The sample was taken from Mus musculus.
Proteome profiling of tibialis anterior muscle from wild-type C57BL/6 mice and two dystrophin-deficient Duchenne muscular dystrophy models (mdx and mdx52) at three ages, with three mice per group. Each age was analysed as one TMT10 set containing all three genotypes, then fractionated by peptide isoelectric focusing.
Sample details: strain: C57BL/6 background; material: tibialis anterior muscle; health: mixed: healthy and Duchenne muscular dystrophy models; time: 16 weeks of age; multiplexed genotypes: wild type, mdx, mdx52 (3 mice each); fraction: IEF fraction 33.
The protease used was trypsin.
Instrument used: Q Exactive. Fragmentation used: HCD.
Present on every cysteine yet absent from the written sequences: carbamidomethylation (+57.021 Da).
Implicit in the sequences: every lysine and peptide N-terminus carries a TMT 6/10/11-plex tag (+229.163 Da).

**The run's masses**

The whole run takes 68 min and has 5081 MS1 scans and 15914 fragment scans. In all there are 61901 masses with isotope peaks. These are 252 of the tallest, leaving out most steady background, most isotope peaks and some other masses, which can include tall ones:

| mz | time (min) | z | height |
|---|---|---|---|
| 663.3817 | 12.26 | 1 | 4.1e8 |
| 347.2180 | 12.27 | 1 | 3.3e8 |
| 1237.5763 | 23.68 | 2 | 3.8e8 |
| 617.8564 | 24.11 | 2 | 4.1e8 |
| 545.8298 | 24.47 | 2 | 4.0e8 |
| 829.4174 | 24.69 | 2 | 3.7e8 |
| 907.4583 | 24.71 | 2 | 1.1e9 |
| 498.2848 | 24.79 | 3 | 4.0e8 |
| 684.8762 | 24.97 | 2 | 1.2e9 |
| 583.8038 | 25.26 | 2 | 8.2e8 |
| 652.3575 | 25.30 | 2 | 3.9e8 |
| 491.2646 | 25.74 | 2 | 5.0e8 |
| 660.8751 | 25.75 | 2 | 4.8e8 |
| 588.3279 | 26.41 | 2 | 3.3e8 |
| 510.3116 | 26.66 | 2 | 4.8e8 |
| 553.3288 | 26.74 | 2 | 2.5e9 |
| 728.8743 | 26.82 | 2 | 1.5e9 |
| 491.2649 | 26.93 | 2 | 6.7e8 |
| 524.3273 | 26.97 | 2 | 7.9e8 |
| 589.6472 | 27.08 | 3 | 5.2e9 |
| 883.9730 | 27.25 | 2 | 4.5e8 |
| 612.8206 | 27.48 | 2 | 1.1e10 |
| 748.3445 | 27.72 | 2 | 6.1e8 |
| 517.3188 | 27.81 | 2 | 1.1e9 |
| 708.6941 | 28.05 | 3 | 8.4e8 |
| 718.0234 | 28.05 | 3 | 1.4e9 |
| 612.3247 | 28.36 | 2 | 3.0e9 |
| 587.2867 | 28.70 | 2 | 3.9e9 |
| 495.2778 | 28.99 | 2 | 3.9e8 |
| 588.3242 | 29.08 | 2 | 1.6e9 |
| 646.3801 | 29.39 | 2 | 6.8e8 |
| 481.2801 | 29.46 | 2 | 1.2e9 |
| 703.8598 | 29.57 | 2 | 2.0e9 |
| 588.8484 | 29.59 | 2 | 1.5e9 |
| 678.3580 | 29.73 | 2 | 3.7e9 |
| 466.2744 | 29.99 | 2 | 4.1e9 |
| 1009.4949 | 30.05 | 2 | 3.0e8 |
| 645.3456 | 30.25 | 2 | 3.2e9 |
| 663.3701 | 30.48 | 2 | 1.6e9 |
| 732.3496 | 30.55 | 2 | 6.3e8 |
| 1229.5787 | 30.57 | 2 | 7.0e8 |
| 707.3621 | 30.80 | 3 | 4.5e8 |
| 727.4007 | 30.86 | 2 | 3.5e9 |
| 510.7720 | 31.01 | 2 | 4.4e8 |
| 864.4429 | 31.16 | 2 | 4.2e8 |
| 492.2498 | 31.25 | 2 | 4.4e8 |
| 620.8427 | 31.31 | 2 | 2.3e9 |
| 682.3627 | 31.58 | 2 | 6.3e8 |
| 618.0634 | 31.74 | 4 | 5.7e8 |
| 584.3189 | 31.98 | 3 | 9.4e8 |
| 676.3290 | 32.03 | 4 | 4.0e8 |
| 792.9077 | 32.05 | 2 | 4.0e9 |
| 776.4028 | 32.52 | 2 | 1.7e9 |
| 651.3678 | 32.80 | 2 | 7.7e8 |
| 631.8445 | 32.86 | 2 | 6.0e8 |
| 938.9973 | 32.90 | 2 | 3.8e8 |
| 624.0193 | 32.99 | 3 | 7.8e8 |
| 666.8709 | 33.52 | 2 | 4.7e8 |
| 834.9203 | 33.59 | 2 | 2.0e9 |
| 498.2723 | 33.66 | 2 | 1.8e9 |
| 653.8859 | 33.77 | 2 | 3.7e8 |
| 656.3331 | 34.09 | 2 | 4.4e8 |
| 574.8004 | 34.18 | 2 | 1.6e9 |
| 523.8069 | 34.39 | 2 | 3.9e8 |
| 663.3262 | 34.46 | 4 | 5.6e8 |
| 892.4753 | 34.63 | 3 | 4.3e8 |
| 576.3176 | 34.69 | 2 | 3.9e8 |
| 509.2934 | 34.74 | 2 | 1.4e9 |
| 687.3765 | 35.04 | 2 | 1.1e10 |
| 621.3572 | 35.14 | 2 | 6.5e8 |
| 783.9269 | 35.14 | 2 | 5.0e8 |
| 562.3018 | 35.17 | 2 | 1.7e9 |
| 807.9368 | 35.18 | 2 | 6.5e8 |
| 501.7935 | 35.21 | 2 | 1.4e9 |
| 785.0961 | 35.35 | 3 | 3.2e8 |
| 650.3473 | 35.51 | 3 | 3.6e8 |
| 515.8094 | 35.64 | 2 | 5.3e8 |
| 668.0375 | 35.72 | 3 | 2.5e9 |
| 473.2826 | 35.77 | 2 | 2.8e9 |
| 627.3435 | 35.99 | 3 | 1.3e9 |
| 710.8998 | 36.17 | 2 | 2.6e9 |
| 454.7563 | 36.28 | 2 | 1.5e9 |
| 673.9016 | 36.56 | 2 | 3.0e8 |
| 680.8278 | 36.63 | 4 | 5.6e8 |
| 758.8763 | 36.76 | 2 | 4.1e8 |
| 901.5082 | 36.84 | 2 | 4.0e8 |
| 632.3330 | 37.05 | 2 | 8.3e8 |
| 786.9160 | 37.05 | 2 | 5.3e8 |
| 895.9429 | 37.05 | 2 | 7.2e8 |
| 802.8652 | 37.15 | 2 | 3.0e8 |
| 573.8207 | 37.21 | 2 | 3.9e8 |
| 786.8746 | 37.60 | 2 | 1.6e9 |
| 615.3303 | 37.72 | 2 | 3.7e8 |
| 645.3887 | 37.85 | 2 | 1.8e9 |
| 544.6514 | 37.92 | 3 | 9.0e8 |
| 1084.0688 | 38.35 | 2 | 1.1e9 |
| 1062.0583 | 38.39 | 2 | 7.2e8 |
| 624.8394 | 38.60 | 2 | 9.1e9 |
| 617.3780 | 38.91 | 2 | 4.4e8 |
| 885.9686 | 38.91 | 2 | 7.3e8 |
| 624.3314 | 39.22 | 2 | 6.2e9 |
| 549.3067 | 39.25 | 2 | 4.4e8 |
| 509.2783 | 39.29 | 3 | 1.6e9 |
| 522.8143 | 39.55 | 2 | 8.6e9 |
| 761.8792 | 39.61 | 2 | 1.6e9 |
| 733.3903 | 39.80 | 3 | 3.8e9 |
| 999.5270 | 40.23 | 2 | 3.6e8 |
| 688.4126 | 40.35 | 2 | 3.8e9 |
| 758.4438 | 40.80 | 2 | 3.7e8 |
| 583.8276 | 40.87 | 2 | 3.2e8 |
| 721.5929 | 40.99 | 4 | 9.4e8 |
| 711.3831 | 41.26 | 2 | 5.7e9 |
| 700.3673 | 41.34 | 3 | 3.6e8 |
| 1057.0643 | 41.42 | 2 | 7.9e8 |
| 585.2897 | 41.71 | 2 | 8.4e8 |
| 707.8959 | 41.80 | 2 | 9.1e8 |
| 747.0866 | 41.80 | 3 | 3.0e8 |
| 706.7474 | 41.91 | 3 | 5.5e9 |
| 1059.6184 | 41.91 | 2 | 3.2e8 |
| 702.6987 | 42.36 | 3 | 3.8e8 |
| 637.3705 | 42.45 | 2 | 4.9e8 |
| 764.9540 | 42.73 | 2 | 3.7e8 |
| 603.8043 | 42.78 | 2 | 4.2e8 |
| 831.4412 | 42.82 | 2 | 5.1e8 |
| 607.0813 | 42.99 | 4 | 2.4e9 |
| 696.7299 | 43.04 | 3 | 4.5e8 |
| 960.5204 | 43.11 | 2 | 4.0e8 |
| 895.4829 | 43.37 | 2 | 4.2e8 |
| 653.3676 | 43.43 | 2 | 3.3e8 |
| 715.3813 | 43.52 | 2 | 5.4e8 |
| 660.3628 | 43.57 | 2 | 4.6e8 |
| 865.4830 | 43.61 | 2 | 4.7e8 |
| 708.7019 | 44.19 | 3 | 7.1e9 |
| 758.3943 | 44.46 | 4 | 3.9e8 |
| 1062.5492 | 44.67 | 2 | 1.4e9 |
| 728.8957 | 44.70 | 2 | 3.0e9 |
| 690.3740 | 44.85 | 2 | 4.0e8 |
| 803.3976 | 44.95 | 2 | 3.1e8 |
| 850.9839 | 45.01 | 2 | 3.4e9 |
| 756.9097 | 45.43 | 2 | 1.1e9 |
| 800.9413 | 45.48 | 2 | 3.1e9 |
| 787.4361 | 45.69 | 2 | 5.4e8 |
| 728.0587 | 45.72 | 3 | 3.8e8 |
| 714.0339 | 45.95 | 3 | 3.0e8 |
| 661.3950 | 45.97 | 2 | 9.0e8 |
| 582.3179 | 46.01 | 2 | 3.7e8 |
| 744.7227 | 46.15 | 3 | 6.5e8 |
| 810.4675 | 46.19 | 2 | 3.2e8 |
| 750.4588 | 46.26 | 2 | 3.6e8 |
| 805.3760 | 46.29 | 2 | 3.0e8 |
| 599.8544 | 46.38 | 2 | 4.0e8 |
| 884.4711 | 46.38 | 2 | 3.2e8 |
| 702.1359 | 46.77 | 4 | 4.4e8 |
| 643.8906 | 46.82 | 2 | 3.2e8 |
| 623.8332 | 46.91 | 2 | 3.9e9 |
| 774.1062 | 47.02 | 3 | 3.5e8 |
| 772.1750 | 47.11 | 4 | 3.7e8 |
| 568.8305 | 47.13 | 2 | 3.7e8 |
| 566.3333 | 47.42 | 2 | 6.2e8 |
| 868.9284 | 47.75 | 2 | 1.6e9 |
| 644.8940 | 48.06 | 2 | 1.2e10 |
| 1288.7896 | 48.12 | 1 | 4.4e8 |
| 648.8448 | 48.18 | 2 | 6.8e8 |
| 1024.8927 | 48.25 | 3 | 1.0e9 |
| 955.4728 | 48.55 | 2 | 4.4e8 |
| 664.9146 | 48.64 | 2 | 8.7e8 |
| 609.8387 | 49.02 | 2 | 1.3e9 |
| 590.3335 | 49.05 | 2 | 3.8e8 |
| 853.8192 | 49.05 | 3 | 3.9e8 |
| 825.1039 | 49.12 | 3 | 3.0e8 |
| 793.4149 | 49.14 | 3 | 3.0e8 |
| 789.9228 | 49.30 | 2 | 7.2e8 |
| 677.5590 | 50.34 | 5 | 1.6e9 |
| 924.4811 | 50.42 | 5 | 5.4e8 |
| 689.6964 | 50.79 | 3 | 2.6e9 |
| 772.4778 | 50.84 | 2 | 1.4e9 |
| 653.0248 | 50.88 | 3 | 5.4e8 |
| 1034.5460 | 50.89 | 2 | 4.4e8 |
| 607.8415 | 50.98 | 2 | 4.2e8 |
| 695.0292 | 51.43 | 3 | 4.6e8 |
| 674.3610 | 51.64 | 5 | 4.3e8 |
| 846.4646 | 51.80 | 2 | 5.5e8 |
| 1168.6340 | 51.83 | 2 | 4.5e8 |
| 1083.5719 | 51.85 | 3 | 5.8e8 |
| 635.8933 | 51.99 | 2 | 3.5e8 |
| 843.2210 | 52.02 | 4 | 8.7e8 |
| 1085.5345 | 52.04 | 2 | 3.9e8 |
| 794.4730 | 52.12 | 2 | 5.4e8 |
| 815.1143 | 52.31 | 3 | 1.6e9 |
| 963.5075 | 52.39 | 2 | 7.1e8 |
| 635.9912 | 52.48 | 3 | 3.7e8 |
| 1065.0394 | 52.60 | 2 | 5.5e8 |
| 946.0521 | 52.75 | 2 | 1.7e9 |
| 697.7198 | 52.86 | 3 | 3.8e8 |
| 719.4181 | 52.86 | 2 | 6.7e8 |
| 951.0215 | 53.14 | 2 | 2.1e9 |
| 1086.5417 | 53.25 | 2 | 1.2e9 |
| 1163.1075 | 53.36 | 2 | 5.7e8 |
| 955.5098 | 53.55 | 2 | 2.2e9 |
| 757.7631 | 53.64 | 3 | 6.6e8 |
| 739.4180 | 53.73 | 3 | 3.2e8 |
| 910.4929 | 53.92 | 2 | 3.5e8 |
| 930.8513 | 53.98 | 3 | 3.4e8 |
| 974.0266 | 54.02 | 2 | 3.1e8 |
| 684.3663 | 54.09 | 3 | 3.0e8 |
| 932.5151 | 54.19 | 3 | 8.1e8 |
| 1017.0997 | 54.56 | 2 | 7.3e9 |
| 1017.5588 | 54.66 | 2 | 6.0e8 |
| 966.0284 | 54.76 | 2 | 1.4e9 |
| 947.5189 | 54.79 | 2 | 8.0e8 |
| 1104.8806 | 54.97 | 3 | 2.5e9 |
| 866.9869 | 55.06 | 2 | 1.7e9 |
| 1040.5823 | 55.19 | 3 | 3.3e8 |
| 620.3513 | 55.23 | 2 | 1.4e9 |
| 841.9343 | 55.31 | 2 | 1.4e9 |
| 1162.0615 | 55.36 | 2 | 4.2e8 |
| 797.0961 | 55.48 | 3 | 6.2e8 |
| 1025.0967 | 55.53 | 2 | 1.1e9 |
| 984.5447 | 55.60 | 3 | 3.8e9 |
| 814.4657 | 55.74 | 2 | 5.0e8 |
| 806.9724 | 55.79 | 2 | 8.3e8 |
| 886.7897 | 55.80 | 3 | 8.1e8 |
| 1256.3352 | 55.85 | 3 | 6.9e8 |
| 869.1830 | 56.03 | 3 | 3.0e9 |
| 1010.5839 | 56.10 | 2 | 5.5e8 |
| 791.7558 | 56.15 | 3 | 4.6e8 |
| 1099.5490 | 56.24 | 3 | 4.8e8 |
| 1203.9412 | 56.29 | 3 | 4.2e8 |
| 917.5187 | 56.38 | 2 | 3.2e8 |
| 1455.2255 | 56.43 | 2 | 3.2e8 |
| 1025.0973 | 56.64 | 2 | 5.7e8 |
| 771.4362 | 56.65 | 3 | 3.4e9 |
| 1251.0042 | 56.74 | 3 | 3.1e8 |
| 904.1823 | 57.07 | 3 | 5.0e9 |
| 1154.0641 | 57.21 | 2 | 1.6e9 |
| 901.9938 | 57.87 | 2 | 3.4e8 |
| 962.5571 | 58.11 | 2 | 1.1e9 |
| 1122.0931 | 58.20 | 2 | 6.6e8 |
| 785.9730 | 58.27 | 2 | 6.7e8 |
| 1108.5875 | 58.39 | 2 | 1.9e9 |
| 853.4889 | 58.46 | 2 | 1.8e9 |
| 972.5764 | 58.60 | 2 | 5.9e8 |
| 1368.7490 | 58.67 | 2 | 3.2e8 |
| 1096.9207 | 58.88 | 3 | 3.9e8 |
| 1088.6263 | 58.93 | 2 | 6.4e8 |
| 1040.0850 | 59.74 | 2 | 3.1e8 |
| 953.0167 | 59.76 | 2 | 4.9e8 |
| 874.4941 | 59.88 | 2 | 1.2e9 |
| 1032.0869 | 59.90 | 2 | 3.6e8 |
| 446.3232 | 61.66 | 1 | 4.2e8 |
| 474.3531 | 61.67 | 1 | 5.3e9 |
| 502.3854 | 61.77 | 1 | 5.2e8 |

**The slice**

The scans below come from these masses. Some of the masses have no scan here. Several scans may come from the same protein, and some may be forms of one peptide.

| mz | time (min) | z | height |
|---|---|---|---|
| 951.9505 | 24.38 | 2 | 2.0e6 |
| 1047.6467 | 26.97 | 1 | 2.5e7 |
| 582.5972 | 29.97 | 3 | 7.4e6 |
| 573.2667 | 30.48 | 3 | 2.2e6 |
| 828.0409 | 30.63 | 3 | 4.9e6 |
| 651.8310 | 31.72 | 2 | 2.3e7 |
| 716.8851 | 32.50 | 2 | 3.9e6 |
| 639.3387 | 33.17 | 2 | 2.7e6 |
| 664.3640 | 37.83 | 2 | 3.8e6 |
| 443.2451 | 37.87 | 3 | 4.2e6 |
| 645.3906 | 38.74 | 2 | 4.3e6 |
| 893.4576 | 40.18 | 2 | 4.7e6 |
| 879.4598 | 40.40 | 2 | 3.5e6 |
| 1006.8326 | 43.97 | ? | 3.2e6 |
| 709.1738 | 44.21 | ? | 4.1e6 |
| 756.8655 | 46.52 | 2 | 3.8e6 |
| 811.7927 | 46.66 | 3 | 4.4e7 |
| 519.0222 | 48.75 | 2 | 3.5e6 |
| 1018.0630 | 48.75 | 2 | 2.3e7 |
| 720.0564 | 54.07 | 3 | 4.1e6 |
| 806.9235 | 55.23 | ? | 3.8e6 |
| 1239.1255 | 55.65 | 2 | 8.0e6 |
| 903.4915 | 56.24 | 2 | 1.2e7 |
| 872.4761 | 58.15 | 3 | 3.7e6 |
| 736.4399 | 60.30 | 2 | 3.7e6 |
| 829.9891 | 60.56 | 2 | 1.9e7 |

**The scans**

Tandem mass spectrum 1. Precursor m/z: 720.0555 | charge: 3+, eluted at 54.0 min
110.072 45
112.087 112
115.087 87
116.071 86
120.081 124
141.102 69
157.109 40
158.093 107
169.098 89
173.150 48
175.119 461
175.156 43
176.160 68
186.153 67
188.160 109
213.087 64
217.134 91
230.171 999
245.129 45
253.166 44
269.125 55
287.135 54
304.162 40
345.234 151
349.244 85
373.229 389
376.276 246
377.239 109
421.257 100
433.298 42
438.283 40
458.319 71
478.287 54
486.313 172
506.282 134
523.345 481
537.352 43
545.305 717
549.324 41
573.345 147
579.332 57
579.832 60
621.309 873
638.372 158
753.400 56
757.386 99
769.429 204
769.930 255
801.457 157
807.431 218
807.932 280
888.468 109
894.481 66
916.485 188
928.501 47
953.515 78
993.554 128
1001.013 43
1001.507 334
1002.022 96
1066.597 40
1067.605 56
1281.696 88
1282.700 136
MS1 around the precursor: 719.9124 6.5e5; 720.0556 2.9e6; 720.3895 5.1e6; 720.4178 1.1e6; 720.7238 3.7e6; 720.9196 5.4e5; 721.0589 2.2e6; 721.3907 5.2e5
Rank 1: FEDVPALRPFPDLQER
Estimated probability: 99%
Identified fragments:
imm(R-NH3) 112.087
imm(F) 120.081
y(1)-H2O 157.109
y(1)-NH3 158.093
y(1) 175.119
whole tag 230.171
y(2)-NH3 287.135
y(2) 304.162
a(1) 349.244
b(1) 377.239
internal PALR 438.283
a(2) 478.287
b(2) 506.282
y(4) 545.305
b(8)++ 579.332
b(8)++ M+1 579.832
b(3) 621.309
y(6) 757.386
y(13)++ 769.429
y(13)++ M+1 769.930
b(12)++ 807.431
b(12)++ M+1 807.932
b(6) 888.468
y(8) 1001.507

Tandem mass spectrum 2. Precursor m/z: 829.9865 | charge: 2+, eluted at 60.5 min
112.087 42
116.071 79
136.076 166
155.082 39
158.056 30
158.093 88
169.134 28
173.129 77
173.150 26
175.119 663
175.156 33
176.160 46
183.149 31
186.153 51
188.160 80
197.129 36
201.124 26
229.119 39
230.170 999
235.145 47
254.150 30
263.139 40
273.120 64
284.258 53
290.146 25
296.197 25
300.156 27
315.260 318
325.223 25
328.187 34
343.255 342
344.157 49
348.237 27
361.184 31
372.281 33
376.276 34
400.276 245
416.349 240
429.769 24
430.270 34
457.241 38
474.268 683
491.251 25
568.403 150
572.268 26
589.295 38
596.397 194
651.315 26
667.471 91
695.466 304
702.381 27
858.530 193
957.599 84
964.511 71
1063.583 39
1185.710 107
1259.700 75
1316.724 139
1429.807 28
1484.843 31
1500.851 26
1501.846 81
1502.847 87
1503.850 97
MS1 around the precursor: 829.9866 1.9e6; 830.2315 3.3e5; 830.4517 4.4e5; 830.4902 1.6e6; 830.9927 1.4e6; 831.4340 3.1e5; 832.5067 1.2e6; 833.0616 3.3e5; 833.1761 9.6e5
Rank 1: LGPVVYVLDLADR
Estimated probability: 99%
Identified fragments:
imm(R-NH3) 112.087
imm(Y) 136.076
internal GP 155.082
y(1)-NH3 158.093
internal PV-CO 169.134
y(1) 175.119
internal PV 197.129
internal LD-CO 201.124
internal LD 229.119
whole tag 230.170
internal VY-CO 235.145
internal GPV 254.150
internal VY 263.139
y(2)-NH3 273.120
y(2) 290.146
internal PVV 296.197
internal DLA 300.156
a(1) 315.260
internal VLD 328.187
b(1) 343.255
y(3)-NH3 344.157
y(3) 361.184
a(2) 372.281
b(2) 400.276
y(4)-NH3 457.241
y(4) 474.268
internal YVLD 491.251
a(4) 568.403
y(5)-NH3 572.268
y(5) 589.295
b(4) 596.397
a(5) 667.471
b(5) 695.466
y(6) 702.381
b(6) 858.530
b(7) 957.599
y(8) 964.511
y(9) 1063.583
b(9) 1185.710
y(11) 1259.700
y(12) 1316.724

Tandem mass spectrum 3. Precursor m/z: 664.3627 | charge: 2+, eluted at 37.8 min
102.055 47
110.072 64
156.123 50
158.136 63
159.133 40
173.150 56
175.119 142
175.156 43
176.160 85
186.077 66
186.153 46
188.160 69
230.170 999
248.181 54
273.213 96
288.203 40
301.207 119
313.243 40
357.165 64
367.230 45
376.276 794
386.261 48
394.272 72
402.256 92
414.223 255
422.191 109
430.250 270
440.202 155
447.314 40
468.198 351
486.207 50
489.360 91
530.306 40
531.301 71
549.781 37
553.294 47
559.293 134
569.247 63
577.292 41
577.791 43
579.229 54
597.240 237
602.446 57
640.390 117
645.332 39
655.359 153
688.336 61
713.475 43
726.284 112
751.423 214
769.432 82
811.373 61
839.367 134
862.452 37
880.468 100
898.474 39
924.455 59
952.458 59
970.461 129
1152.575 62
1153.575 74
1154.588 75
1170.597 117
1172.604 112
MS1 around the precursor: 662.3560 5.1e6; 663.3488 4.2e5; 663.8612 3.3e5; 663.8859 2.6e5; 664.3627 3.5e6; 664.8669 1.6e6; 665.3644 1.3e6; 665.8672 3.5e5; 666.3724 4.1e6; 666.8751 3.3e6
Rank 1: AEEELIK with a calcium ion in place of two protons (+37.947 Da); the site is not settled
Estimated probability: 90%
Identified fragments:
imm(E) 102.055
whole tag 230.170
a(1) 273.213
b(1) 301.207
y(1) 376.276
a(2) 402.256
b(2) 430.250
y(2) 489.360
a(3) 569.247
b(3)-H2O 579.229
b(3) 597.240
y(3) 602.446
precursor-H2O++ 655.359
y(4)-H2O 713.475
b(4) 726.284
a(5) 811.373
b(5) 839.367
y(5)-H2O 880.468
y(5) 898.474
a(6) 924.455
b(6) 952.458

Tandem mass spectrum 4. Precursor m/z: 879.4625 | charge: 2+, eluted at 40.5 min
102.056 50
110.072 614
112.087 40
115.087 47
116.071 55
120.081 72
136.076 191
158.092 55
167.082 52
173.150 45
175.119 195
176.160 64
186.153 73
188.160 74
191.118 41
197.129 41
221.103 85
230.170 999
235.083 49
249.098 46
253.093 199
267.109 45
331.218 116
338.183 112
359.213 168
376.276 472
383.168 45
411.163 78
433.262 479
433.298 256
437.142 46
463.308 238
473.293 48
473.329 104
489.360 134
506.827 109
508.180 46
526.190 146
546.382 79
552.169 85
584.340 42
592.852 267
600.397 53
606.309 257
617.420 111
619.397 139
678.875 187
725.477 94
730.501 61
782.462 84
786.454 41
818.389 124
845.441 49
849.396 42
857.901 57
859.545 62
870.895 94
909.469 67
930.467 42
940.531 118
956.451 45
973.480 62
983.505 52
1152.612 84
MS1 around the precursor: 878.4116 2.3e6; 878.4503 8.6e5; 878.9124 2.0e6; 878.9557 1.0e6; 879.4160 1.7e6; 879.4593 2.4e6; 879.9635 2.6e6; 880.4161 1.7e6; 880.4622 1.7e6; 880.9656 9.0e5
Rank 1: EGW[+3.9949]PDSAYGVSK
Estimated probability: 90%
Identified fragments:
imm(E) 102.056
imm(Y) 136.076
whole tag 230.170
a(1) 331.218
b(1) 359.213
y(1) 376.276
y(2) 463.308
b(3) 606.309
y(4) 619.397
y(5) 782.462
b(5) 818.389
y(7) 940.531
y(9) 1152.612

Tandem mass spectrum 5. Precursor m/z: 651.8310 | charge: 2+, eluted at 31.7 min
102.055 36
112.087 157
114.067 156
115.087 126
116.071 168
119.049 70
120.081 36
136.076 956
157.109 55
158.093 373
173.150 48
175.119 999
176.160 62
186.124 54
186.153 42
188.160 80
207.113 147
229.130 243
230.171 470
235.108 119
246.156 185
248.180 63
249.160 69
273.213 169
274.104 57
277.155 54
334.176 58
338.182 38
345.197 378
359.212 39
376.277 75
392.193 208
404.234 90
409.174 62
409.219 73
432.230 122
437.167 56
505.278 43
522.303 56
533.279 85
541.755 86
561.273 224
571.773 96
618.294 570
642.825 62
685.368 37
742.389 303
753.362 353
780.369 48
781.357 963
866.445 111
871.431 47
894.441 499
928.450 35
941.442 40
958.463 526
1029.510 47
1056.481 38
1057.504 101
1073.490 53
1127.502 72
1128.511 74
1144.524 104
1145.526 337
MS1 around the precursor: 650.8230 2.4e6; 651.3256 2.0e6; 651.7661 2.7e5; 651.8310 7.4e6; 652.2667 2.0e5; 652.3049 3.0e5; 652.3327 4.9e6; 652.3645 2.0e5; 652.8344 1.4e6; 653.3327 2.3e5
Rank 1: DSEGYIYAR
Estimated probability: 99%
Identified fragments:
imm(E) 102.055
imm(R-NH3) 112.087
imm(Y) 136.076
y(1)-H2O 157.109
y(1)-NH3 158.093
y(1) 175.119
internal YA-CO 207.113
y(2)-NH3 229.130
whole tag 230.171
internal YA 235.108
y(2) 246.156
internal YI-CO 249.160
internal SEG 274.104
internal YI 277.155
internal GYI 334.176
b(1) 345.197
y(3)-NH3 392.193
a(2) 404.234
y(3) 409.219
b(2) 432.230
internal SEGY 437.167
y(4)-NH3 505.278
y(4) 522.303
a(3) 533.279
b(3) 561.273
b(4) 618.294
precursor-H2O++ 642.825
y(5) 685.368
y(6) 742.389
a(5) 753.362
b(5) 781.357
a(6) 866.445
y(7) 871.431
b(6) 894.441
y(8)-NH3 941.442
y(8) 958.463
a(7) 1029.510
b(7) 1057.504

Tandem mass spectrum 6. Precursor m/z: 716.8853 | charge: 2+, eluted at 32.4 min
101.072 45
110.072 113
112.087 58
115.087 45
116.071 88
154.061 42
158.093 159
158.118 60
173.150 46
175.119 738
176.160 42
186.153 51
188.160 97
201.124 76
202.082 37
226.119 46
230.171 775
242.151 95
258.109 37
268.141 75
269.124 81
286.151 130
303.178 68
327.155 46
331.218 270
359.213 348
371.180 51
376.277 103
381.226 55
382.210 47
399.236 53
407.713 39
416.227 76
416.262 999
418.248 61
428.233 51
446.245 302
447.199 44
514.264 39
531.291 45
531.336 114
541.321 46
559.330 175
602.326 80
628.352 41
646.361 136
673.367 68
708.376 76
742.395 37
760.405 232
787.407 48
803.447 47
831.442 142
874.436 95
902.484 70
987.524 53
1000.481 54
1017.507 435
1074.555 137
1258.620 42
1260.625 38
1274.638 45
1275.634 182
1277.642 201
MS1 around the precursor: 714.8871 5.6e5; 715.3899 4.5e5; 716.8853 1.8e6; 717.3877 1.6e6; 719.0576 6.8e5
Rank 1: ESLSNAADLQR
Estimated probability: 99%
Identified fragments:
imm(Q) 101.072
imm(R-NH3) 112.087
y(1)-NH3 158.093
y(1) 175.119
internal SL 201.124
internal SN 202.082
whole tag 230.171
internal LQ 242.151
internal AAD 258.109
y(2)-NH3 286.151
y(2) 303.178
a(1) 331.218
b(1) 359.213
y(3)-NH3 399.236
y(3) 416.262
a(2) 418.248
b(2)-H2O 428.233
b(2) 446.245
y(4)-NH3 514.264
y(4) 531.291
a(3) 531.336
b(3)-H2O 541.321
b(3) 559.330
y(5) 602.326
b(4)-H2O 628.352
b(4) 646.361
y(6) 673.367
precursor-NH3++ 708.376
b(5)-H2O 742.395
b(5) 760.405
y(7) 787.407
a(6) 803.447
b(6) 831.442
y(8) 874.436
b(7) 902.484
y(9) 987.524
b(8)-NH3 1000.481
b(8) 1017.507
y(10) 1074.555

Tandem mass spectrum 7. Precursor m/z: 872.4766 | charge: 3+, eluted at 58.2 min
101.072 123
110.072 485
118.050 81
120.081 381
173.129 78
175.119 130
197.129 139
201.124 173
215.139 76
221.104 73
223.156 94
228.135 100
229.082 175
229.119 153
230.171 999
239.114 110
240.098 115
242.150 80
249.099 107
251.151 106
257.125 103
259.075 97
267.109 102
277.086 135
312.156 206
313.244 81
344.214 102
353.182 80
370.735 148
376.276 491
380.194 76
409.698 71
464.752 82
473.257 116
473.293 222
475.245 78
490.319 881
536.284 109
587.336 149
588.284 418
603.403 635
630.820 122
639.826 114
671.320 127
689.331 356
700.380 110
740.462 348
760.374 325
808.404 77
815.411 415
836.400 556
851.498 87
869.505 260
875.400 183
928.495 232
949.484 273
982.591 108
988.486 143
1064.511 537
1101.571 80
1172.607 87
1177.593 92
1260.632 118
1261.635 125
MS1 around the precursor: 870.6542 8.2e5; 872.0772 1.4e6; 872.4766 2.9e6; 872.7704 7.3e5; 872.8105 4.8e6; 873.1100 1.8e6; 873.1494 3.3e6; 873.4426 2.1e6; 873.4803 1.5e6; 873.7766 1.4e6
Rank 1: NEN[+0.9840]TFLDLTVQQIEHLNK
Estimated probability: 99%
Identified fragments:
imm(Q) 101.072
imm(H) 110.072
imm(F) 120.081
internal TV-CO 173.129
internal LT-H2O 197.129
internal TV 201.124
internal LT 215.139
internal HL-CO 223.156
internal VQ 228.135
internal LD 229.119
whole tag 230.171
internal EH-CO 239.114
internal QI 242.150
internal EH-H2O 249.099
internal HL 251.151
internal QQ 257.125
internal EH 267.109
b(1) 344.214
y(4)++ 370.735
y(1) 376.276
internal IEH 380.194
b(2) 473.257
y(2)-NH3 473.293
y(2) 490.319
b(3) 588.284
y(3) 603.403
b(4)-H2O 671.320
b(4) 689.331
y(4) 740.462
a(5) 808.404
b(5) 836.400
y(5)-H2O 851.498
y(5) 869.505
b(6) 949.484
y(6) 982.591
b(7) 1064.511
b(8) 1177.593
b(9)-H2O 1260.632
b(9)-H2O M+1 1261.635

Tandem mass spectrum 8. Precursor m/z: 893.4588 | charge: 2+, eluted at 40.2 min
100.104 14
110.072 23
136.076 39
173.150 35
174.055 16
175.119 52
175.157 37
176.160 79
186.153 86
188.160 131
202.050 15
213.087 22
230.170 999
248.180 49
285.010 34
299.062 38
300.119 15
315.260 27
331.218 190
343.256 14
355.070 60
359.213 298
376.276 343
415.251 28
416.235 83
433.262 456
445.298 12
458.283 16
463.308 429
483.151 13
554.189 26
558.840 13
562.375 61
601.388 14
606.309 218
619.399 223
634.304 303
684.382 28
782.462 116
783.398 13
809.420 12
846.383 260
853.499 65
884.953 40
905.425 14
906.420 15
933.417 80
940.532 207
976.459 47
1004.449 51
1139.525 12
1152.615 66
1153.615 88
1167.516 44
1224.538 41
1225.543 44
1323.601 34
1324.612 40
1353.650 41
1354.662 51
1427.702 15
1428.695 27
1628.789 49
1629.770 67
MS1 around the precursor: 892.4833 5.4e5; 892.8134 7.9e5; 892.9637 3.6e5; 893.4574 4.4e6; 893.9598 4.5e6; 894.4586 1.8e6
Compared with scan 4, the neutral mass is about 27.99 Da heavier. The peaks in common include that scan's b(1), y(1), y(2), y(4), y(5), y(7) and y(9). Moved by the same mass: that scan's b(3) to 634.304, b(5) to 846.383.
Rank 1: EGW[+31.9898]PDSAYGVSK
Estimated probability: 90%
Identified fragments:
imm(Y) 136.076
internal PD 213.087
whole tag 230.170
internal PDS 300.119
a(1) 331.218
b(1) 359.213
y(1) 376.276
b(2) 416.235
y(2)-H2O 445.298
y(2) 463.308
y(3) 562.375
y(4)-H2O 601.388
a(3) 606.309
y(4) 619.399
b(3) 634.304
y(5) 782.462
b(5) 846.383
y(6) 853.499
a(6) 905.425
b(6) 933.417
y(7) 940.532
a(7) 976.459
b(7) 1004.449
a(8) 1139.525
y(9) 1152.615
y(9) M+1 1153.615
b(8) 1167.516
b(9) 1224.538
b(9) M+1 1225.543
b(10) 1323.601
b(10) M+1 1324.612
y(10)-NH3 1353.650
y(10)-NH3 M+1 1354.662
y(11) 1427.702

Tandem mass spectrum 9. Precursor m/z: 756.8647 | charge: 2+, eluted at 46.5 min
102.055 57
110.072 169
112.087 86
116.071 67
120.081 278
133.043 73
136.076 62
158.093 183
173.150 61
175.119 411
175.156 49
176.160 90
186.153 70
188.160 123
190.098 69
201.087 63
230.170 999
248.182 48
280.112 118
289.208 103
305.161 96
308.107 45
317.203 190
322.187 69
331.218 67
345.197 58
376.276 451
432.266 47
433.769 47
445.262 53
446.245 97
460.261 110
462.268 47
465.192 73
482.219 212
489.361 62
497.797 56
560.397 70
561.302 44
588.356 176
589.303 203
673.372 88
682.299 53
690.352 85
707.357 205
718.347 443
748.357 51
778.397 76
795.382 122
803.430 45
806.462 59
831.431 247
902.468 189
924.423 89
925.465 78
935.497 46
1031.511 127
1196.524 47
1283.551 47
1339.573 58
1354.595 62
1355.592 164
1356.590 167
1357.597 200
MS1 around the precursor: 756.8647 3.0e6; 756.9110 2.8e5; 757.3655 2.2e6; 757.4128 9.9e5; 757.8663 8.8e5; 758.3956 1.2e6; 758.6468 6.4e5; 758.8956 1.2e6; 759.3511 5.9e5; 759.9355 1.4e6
Rank 1: SE[+14.0157]EELAECFR
Estimated probability: 50%
Competing matches: SEE[+14.0157]ELAECFR (40%)
Same sequence; the site is what is uncertain.
Identified fragments for the leading candidate:
imm(E) 102.055
imm(R-NH3) 112.087
imm(F) 120.081
imm(C(cam)) 133.043
y(1)-NH3 158.093
y(1) 175.119
internal AE 201.087
whole tag 230.170
internal CF-CO 280.112
a(1) 289.208
y(2)-NH3 305.161
internal CF 308.107
b(1) 317.203
y(2) 322.187
a(2) 432.266
b(2) 460.261
y(3)-NH3 465.192
y(3) 482.219
b(3) 589.303
y(5) 682.299
a(4) 690.352
b(4) 718.347
precursor-NH3++ 748.357
y(6) 795.382
a(5) 803.430
b(5) 831.431
b(6) 902.468
y(7) 924.423
b(7) 1031.511
y(9) 1196.524

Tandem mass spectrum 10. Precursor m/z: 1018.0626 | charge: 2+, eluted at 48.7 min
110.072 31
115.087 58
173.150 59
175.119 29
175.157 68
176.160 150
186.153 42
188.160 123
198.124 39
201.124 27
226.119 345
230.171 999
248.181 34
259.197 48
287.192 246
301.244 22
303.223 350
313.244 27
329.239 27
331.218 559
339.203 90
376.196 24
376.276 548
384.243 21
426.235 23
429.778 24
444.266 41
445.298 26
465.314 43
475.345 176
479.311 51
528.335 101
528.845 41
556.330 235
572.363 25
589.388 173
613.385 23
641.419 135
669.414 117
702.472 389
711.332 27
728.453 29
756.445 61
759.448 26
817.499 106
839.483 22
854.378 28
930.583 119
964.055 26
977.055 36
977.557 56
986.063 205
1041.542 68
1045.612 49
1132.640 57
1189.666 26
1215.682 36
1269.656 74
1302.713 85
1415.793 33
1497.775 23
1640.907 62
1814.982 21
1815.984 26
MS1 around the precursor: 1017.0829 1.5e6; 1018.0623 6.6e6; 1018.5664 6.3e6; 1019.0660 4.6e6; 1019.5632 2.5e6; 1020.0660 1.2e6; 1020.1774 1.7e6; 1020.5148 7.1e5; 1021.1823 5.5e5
Rank 1: TPQISM[+15.9949]SDIDLNVK
Estimated probability: 99%
Identified fragments:
internal PQ-CO 198.124
internal IS 201.124
internal PQ 226.119
whole tag 230.171
a(1) 303.223
b(1) 331.218
internal PQI 339.203
y(1) 376.276
internal PQIS 426.235
y(2) 475.345
a(3) 528.335
b(3) 556.330
y(3)-NH3 572.363
y(3) 589.388
a(4) 641.419
b(4) 669.414
y(4) 702.472
a(5) 728.453
b(5) 756.445
y(5) 817.499
b(6)-CH4SO 839.483
y(6) 930.583
precursor-CH4SO++ 986.063
b(8)-CH4SO 1041.542
y(7) 1045.612
y(8) 1132.640
y(9)-CH4SO 1215.682
b(10)-CH4SO 1269.656
y(10)-CH4SO 1302.713
y(11)-CH4SO 1415.793
y(13)-CH4SO 1640.907

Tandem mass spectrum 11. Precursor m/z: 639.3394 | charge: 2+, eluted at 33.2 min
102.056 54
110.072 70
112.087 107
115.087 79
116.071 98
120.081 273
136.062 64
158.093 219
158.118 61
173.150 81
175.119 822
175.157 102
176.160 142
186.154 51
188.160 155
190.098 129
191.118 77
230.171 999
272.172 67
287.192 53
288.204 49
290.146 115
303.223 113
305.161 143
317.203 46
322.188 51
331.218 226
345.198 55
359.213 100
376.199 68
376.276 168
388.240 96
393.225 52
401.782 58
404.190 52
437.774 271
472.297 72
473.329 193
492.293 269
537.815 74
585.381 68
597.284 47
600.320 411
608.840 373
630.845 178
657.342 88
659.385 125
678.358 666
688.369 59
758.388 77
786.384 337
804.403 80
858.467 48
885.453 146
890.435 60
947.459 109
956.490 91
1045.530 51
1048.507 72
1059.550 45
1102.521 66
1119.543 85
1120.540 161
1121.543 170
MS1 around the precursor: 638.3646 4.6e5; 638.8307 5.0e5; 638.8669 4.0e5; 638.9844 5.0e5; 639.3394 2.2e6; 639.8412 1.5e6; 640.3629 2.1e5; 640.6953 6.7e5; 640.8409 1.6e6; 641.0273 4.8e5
Rank 1: TGPDGEVAFR
Estimated probability: 99%
Identified fragments:
imm(E) 102.056
imm(R-NH3) 112.087
imm(F) 120.081
y(1)-NH3 158.093
y(1) 175.119
whole tag 230.171
a(1) 303.223
y(2)-NH3 305.161
y(2) 322.188
b(1) 331.218
y(3)-NH3 376.199
b(2) 388.240
y(3) 393.225
y(4) 492.293
b(4) 600.320
b(5) 657.342
y(6) 678.358
a(6) 758.388
b(6) 786.384
b(7) 885.453
y(8) 890.435
y(9) 947.459
b(8) 956.490

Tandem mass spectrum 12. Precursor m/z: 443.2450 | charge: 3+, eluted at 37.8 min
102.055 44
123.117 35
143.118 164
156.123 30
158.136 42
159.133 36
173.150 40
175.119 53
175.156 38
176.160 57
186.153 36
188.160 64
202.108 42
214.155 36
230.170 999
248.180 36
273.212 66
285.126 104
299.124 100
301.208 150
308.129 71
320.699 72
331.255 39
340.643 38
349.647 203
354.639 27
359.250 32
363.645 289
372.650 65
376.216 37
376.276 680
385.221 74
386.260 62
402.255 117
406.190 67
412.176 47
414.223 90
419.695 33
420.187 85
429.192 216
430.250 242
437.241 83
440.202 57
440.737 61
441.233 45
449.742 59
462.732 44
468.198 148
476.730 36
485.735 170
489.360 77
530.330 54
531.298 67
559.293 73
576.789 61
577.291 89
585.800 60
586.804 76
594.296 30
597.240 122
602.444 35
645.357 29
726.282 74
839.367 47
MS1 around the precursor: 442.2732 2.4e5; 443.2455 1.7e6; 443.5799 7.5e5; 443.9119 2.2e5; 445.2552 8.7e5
Rank 1: no confident match

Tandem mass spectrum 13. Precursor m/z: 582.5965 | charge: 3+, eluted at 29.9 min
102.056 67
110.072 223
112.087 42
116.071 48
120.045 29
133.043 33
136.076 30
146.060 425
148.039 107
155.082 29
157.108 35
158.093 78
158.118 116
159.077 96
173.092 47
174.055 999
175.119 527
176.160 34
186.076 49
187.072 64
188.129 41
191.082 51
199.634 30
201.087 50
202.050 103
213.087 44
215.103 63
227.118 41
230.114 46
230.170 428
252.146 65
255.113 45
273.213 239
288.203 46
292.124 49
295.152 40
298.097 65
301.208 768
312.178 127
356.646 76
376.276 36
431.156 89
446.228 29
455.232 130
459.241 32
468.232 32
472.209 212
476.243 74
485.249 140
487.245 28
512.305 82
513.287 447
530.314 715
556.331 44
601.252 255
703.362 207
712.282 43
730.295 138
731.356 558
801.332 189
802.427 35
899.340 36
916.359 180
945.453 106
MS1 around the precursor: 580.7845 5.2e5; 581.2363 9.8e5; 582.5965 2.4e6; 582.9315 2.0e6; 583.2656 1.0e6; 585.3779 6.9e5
Rank 1: APDW[+31.9898]VDAEECHR
Estimated probability: 90%
Identified fragments:
imm(E) 102.056
imm(H) 110.072
imm(R-NH3) 112.087
imm(C(cam)) 133.043
y(1)-H2O 157.108
y(1)-NH3 158.093
internal DA-CO 159.077
internal AE-CO 173.092
y(1) 175.119
internal DA 187.072
internal AE 201.087
internal PD 213.087
internal VD 215.103
whole tag 230.170
a(1) 273.213
y(4)-H2O++ 292.124
y(2)-NH3 295.152
internal CH 298.097
b(1) 301.208
y(2) 312.178
y(5)-H2O++ 356.646
internal PDW[+31.9898] 431.156
y(3) 472.209
b(3) 513.287
y(4) 601.252
a(4) 703.362
y(5)-H2O 712.282
y(5) 730.295
b(4) 731.356
y(6) 801.332
y(7)-NH3 899.340
y(7) 916.359
b(6) 945.453

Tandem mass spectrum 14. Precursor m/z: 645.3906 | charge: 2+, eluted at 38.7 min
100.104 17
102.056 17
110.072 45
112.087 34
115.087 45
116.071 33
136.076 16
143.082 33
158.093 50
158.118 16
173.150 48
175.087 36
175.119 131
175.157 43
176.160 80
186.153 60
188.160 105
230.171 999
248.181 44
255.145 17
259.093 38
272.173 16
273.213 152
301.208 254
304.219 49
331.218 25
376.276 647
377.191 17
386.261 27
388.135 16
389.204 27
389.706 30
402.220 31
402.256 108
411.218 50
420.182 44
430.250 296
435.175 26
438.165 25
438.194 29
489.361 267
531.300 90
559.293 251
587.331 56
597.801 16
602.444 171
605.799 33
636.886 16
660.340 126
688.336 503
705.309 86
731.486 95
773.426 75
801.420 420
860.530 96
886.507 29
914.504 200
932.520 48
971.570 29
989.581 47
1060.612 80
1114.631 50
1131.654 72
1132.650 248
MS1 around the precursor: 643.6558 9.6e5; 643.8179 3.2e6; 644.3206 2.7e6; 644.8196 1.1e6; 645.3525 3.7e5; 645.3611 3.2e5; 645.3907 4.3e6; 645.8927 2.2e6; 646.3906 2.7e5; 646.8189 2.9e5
Against scan 3, the neutral mass is about 37.94 Da lighter. The peaks in common include scan 3's b(1), b(2), y(1), y(2) and y(3). Shifted by that mass: that scan's b(3) to 559.293, b(4) to 688.336, b(5) to 801.420, b(6) to 914.504, y(5) to 860.530.
Rank 1: AEEELIK
Estimated probability: 99%
Identified fragments:
imm(E) 102.056
whole tag 230.171
internal EE 259.093
a(1) 273.213
b(1) 301.208
y(1) 376.276
internal EEE 388.135
a(2) 402.256
b(2) 430.250
y(2) 489.361
a(3) 531.300
b(3) 559.293
y(3) 602.444
a(4) 660.340
b(4) 688.336
y(4) 731.486
a(5) 773.426
b(5) 801.420
y(5) 860.530
a(6) 886.507
b(6) 914.504
y(6)-H2O 971.570
y(6) 989.581

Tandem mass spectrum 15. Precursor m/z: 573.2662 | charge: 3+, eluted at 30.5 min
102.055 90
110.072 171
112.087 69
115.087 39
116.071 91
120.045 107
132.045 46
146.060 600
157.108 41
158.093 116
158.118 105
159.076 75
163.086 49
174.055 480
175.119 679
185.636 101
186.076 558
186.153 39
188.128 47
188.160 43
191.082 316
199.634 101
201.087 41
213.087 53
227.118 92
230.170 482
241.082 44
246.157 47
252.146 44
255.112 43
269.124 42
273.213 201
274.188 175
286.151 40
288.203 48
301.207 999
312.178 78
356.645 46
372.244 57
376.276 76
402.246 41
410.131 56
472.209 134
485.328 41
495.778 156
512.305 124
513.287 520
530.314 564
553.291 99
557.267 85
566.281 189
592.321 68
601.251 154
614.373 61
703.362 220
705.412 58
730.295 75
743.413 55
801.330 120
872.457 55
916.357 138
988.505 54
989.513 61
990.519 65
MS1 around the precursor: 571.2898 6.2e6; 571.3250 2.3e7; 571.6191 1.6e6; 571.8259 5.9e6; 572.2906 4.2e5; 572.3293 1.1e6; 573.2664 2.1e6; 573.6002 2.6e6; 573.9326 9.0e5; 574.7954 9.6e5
Compared with scan 13, this peptide measures about 27.99 Da lighter. The peaks in common include that scan's b(3), y(1), y(2), y(3), y(4), y(5), y(6) and y(7). Moved by the same mass: that scan's b(4) to 703.362.
Rank 1: APDW[+3.9949]VDAEECHR
Estimated probability: 90%
Identified fragments:
imm(E) 102.055
imm(H) 110.072
imm(R-NH3) 112.087
y(1)-H2O 157.108
y(1)-NH3 158.093
y(1) 175.119
whole tag 230.170
a(1) 273.213
b(1) 301.207
y(2) 312.178
y(5)-H2O++ 356.645
y(3) 472.209
b(3) 513.287
y(4) 601.251
b(4) 703.362
y(5) 730.295
y(6) 801.330
y(7) 916.357

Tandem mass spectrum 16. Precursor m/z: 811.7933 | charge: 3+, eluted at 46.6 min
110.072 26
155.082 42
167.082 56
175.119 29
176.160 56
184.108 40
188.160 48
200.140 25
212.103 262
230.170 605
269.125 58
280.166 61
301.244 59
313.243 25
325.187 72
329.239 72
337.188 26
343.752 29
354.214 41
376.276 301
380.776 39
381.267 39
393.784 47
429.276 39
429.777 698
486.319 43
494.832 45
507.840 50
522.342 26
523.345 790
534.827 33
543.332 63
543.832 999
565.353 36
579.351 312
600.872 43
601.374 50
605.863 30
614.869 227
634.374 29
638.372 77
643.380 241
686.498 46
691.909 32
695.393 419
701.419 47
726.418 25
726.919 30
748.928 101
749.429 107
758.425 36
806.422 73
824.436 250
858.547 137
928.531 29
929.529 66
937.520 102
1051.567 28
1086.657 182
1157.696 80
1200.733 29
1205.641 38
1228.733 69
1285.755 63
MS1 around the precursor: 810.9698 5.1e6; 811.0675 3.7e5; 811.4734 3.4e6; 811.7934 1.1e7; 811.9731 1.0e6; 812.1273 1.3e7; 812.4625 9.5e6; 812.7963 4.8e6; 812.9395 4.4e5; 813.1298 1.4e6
Rank 1: VKGDLDAAGPNLEGDFK
Estimated probability: 99%
Identified fragments:
internal GP 155.082
internal PN-CO 184.108
internal PN 212.103
whole tag 230.170
internal GPN 269.125
a(1) 301.244
internal PNL 325.187
b(1) 329.239
b(2)++ 343.752
y(1) 376.276
b(4)++ 429.777
b(5)++ 486.319
y(2) 523.345
b(6)-H2O++ 534.827
b(6)++ 543.832
b(7)++ 579.351
b(8)-H2O++ 605.863
b(8)++ 614.869
b(9)-H2O++ 634.374
y(3) 638.372
b(9)++ 643.380
b(2) 686.498
b(10)++ 691.909
y(4) 695.393
b(11)++ 748.928
b(11)++ M+1 749.429
y(5)-H2O 806.422
y(5) 824.436
b(4) 858.547
y(6) 937.520
y(7) 1051.567
b(6) 1086.657
b(7) 1157.696
a(8) 1200.733
y(9) 1205.641
b(8) 1228.733
b(9) 1285.755

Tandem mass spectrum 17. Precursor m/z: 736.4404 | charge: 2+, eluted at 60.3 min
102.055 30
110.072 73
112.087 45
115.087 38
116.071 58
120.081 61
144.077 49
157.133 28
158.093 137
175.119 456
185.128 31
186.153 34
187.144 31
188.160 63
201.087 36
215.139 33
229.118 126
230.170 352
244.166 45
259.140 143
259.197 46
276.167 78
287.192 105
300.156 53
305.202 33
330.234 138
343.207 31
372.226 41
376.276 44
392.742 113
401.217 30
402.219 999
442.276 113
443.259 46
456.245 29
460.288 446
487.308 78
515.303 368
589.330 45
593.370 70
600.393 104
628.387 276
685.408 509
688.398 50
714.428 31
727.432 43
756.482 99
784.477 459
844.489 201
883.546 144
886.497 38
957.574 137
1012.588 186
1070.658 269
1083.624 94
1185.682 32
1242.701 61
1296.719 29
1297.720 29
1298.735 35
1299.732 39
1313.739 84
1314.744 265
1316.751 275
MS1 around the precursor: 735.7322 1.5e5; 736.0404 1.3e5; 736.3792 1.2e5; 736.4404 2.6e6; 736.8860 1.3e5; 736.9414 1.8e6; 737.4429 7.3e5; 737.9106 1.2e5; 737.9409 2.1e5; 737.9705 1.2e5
Rank 1: GDLIGVVEALTR
Estimated probability: 99%
Identified fragments:
imm(E) 102.055
imm(R-NH3) 112.087
internal AL-CO 157.133
y(1)-NH3 158.093
y(1) 175.119
internal AL 185.128
internal LT-CO 187.144
internal EA 201.087
internal LT 215.139
internal DL 229.118
whole tag 230.170
y(2)-NH3 259.140
a(1) 259.197
y(2) 276.167
b(1) 287.192
internal VEA 300.156
y(3)-NH3 372.226
b(2) 402.219
y(4)-H2O 442.276
y(4)-NH3 443.259
y(4) 460.288
a(3) 487.308
b(3) 515.303
y(5) 589.330
a(4) 600.393
b(4) 628.387
b(5) 685.408
y(6) 688.398
precursor-H2O++ 727.432
a(6) 756.482
b(6) 784.477
y(8) 844.489
b(7) 883.546
y(9) 957.574
b(8) 1012.588
y(10) 1070.658
b(9) 1083.624
y(11) 1185.682

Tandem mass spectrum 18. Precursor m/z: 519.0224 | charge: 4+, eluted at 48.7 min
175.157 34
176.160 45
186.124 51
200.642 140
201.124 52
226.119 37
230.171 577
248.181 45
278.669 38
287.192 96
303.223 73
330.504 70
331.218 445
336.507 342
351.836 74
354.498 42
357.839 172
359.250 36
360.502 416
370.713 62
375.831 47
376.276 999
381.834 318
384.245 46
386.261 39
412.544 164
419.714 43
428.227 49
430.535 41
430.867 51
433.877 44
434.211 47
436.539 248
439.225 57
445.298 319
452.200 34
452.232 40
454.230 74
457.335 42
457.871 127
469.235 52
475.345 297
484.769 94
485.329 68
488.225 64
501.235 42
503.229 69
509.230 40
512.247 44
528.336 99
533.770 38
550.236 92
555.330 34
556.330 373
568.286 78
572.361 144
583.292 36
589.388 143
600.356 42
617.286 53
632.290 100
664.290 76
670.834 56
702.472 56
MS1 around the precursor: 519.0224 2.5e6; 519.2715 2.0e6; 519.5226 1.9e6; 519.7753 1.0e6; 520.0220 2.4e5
Against scan 10, the neutral mass is about 37.95 Da heavier. Recurring here: scan 10's b(1), b(3), y(1), y(2), y(3) and y(4).
Rank 1: TPQISM[+15.9949]SDIDLNVK + a calcium ion in place of two protons (+37.947 Da) (site open)
Estimated probability: 90%
Identified fragments:
whole tag 230.171
a(1) 303.223
b(1) 331.218
y(1)-NH3 359.250
y(1) 376.276
y(5)-NH3++ 419.714
y(5)++ 428.227
y(2)-H2O 457.335
y(2) 475.345
y(6)++ 484.769
a(3) 528.336
y(7)-NH3++ 533.770
b(3) 556.330
y(3)-NH3 572.361
y(3) 589.388
y(4) 702.472

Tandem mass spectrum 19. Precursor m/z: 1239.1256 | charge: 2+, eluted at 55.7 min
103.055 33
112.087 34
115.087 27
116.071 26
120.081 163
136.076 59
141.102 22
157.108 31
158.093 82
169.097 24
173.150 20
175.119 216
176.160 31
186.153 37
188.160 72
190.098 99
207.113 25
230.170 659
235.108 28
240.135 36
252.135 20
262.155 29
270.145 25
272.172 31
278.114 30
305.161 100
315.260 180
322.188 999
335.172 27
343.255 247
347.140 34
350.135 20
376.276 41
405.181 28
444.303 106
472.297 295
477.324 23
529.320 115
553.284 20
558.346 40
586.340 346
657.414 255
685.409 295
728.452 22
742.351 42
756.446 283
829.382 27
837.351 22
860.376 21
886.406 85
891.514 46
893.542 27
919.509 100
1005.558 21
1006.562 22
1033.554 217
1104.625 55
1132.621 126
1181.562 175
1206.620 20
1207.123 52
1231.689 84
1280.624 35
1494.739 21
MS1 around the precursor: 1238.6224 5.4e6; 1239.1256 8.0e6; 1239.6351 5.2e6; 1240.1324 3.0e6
Rank 1: LEGGVAYNVVPATM[+15.9949]SASFDFR isolated at M+1
Estimated probability: 85%
Competing matches: LEGGVAYNVVP[+15.9949]ATMSASFDFR isolated at M+1 (15%)
Same sequence; the site is what is uncertain.
Identified fragments for the leading candidate:
imm(R-NH3) 112.087
imm(F) 120.081
imm(Y) 136.076
internal PA-CO 141.102
y(1)-H2O 157.108
y(1)-NH3 158.093
internal PA 169.097
y(1) 175.119
internal AY-CO 207.113
whole tag 230.170
internal AY 235.108
internal PAT-H2O 252.135
internal PAT 270.145
internal YN 278.114
y(2)-NH3 305.161
a(1) 315.260
y(2) 322.188
b(1) 343.255
internal SFD 350.135
a(2) 444.303
b(2) 472.297
b(3) 529.320
a(4) 558.346
b(4) 586.340
a(5) 657.414
b(5) 685.409
a(6) 728.452
y(6) 742.351
b(6) 756.446
y(7) 829.382
a(7) 891.514
b(7) 919.509
a(8) 1005.558
a(8) M+1 1006.562
b(8) 1033.554
a(9) 1104.625
b(9) 1132.621
y(11)-CH4SO 1181.562
precursor-CH4SO++ 1206.620
precursor-CH4SO++ M+1 1207.123
b(10) 1231.689
y(12)-CH4SO 1280.624

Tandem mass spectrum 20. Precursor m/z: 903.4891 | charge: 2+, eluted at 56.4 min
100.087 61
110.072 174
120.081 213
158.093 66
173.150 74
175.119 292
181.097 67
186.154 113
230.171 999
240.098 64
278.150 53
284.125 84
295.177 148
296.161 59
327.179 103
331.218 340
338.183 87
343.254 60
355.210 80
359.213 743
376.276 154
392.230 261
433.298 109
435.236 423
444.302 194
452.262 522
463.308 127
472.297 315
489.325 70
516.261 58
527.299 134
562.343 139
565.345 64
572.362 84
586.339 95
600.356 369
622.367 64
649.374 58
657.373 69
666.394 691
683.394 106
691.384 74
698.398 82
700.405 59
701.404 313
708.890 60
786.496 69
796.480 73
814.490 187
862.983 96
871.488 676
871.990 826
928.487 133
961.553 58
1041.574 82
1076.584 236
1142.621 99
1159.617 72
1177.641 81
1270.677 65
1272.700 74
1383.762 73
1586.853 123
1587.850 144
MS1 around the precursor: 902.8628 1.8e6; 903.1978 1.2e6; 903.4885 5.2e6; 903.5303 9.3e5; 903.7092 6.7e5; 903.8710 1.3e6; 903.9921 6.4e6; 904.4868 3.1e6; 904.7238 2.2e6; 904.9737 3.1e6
Rank 1: ELQTIFDTLPPM[+15.9949]R
Estimated probability: 99%
Identified fragments:
imm(F) 120.081
y(1)-NH3 158.093
y(1) 175.119
whole tag 230.171
a(1) 331.218
y(3)-CH4SO 355.210
b(1) 359.213
a(2) 444.302
y(4)-CH4SO 452.262
b(2) 472.297
y(4) 516.261
y(5)-CH4SO 565.345
a(3) 572.362
b(3) 600.356
y(6)-CH4SO 666.394
b(4)-H2O 683.394
b(4) 701.404
a(5) 786.496
b(5)-H2O 796.480
b(5) 814.490
precursor-CH4SO++ 871.488
precursor-CH4SO++ M+1 871.990
y(8)-CH4SO 928.487
b(6) 961.553
y(9)-CH4SO 1041.574
b(7) 1076.584
y(10)-CH4SO 1142.621
b(8)-H2O 1159.617
b(8) 1177.641
y(11)-CH4SO 1270.677
b(9)-H2O 1272.700
y(12)-CH4SO 1383.762

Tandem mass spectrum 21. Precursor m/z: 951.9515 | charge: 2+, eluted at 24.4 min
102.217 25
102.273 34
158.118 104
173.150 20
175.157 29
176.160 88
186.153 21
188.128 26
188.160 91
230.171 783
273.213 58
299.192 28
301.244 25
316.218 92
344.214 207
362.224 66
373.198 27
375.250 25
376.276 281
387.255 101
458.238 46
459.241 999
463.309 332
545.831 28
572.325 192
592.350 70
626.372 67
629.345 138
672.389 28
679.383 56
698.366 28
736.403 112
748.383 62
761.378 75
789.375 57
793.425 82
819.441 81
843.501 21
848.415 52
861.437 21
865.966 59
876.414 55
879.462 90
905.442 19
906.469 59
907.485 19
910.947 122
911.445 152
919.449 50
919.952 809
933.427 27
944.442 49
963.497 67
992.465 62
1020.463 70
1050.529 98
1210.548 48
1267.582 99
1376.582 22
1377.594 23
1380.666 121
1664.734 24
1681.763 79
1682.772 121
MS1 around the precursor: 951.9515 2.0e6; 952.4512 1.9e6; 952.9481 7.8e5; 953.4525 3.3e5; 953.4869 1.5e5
Rank 1: NDLGCSGSM[+15.9949]GSESK
Estimated probability: 99%
Identified fragments:
whole tag 230.171
a(1) 316.218
b(1) 344.214
y(1) 376.276
b(2) 459.241
y(2) 463.309
b(3) 572.325
y(3) 592.350
b(4) 629.345
y(4) 679.383
y(5) 736.403
a(5) 761.378
b(5) 789.375
y(6)-CH4SO 819.441
a(6) 848.415
b(6) 876.414
a(7) 905.442
y(7)-CH4SO 906.469
precursor-CH4SO++ 919.952
b(7) 933.427
y(8)-CH4SO 963.497
a(8) 992.465
b(8) 1020.463
y(9)-CH4SO 1050.529
y(11)-CH4SO 1267.582
y(12)-CH4SO 1380.666

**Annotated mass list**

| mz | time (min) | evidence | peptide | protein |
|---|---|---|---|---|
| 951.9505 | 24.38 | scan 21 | NDLGCSGSM[+15.9949]GSESK | Igfn1 |
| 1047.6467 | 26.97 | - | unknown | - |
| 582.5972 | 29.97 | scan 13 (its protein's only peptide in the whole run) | APDW[+31.9898]VDAEECHR | Hgs (rests on one peptide) |
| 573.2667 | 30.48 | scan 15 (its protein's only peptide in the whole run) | APDW[+3.9949]VDAEECHR | Hgs (rests on one peptide) |
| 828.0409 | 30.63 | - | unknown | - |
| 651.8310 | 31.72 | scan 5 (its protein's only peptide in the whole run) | DSEGYIYAR | Acy1 (rests on one peptide) |
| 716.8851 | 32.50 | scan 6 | ESLSNAADLQR | Spta1 |
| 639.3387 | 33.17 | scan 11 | TGPDGEVAFR | Igfn1 |
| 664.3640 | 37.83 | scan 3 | AEEELIK, carrying a calcium ion in place of two protons (+37.947 Da) at an undetermined site | Bin1 (or a close relative) |
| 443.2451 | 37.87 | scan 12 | unknown | - |
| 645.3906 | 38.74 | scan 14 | AEEELIK | Bin1 (or a close relative) |
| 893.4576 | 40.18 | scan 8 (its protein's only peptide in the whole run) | EGW[+31.9898]PDSAYGVSK | Cbr3 (rests on one peptide) |
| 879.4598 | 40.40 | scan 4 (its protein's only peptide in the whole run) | EGW[+3.9949]PDSAYGVSK | Cbr3 (rests on one peptide) |
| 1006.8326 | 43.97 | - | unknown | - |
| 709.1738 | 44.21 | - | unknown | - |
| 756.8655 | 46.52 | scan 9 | SE[+14.0157]EELAECFR (site uncertain) | Tnnc2 |
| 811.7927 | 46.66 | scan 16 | VKGDLDAAGPNLEGDFK | Ahnak |
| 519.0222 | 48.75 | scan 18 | TPQISM[+15.9949]SDIDLNVK plus a calcium ion in place of two protons (+37.947 Da), site not determined | Ahnak |
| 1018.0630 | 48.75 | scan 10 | TPQISM[+15.9949]SDIDLNVK | Ahnak |
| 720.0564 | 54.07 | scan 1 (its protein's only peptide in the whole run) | FEDVPALRPFPDLQER | Airim (rests on one peptide) |
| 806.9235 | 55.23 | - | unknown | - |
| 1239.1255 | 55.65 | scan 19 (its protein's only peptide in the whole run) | LEGGVAYNVVPATM[+15.9949]SASFDFR isolated at M+1 (site uncertain) | Acy1 (rests on one peptide) |
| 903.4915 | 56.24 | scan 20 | ELQTIFDTLPPM[+15.9949]R | Dmd |
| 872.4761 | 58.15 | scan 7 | NEN[+0.9840]TFLDLTVQQIEHLNK | Ugp2 |
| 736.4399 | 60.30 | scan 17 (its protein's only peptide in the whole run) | GDLIGVVEALTR | Pnpla6 (rests on one peptide) |
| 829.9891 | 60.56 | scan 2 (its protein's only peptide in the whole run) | LGPVVYVLDLADR | Marchf5 (rests on one peptide) |

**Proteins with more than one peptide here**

- Scans 5 and 19: 2 peptides of Aminoacylase-1 (Acy1, Q99JW2). These scans cover residues 101-109 and 256-276 of its 408 residues.
- Scans 10, 16 and 18: 2 peptides of AHNAK nucleoprotein (Ahnak, E9Q616). These scans cover residues 3157-3173 and 4294-4307 of its 5656 residues.
- Scans 11 and 21: 2 peptides of Immunoglobulin-like and fibronectin type III domain-containing protein 1 (Igfn1, Q3KNY0). These scans cover residues 1379-1388 and 1425-1438 of its 2849 residues.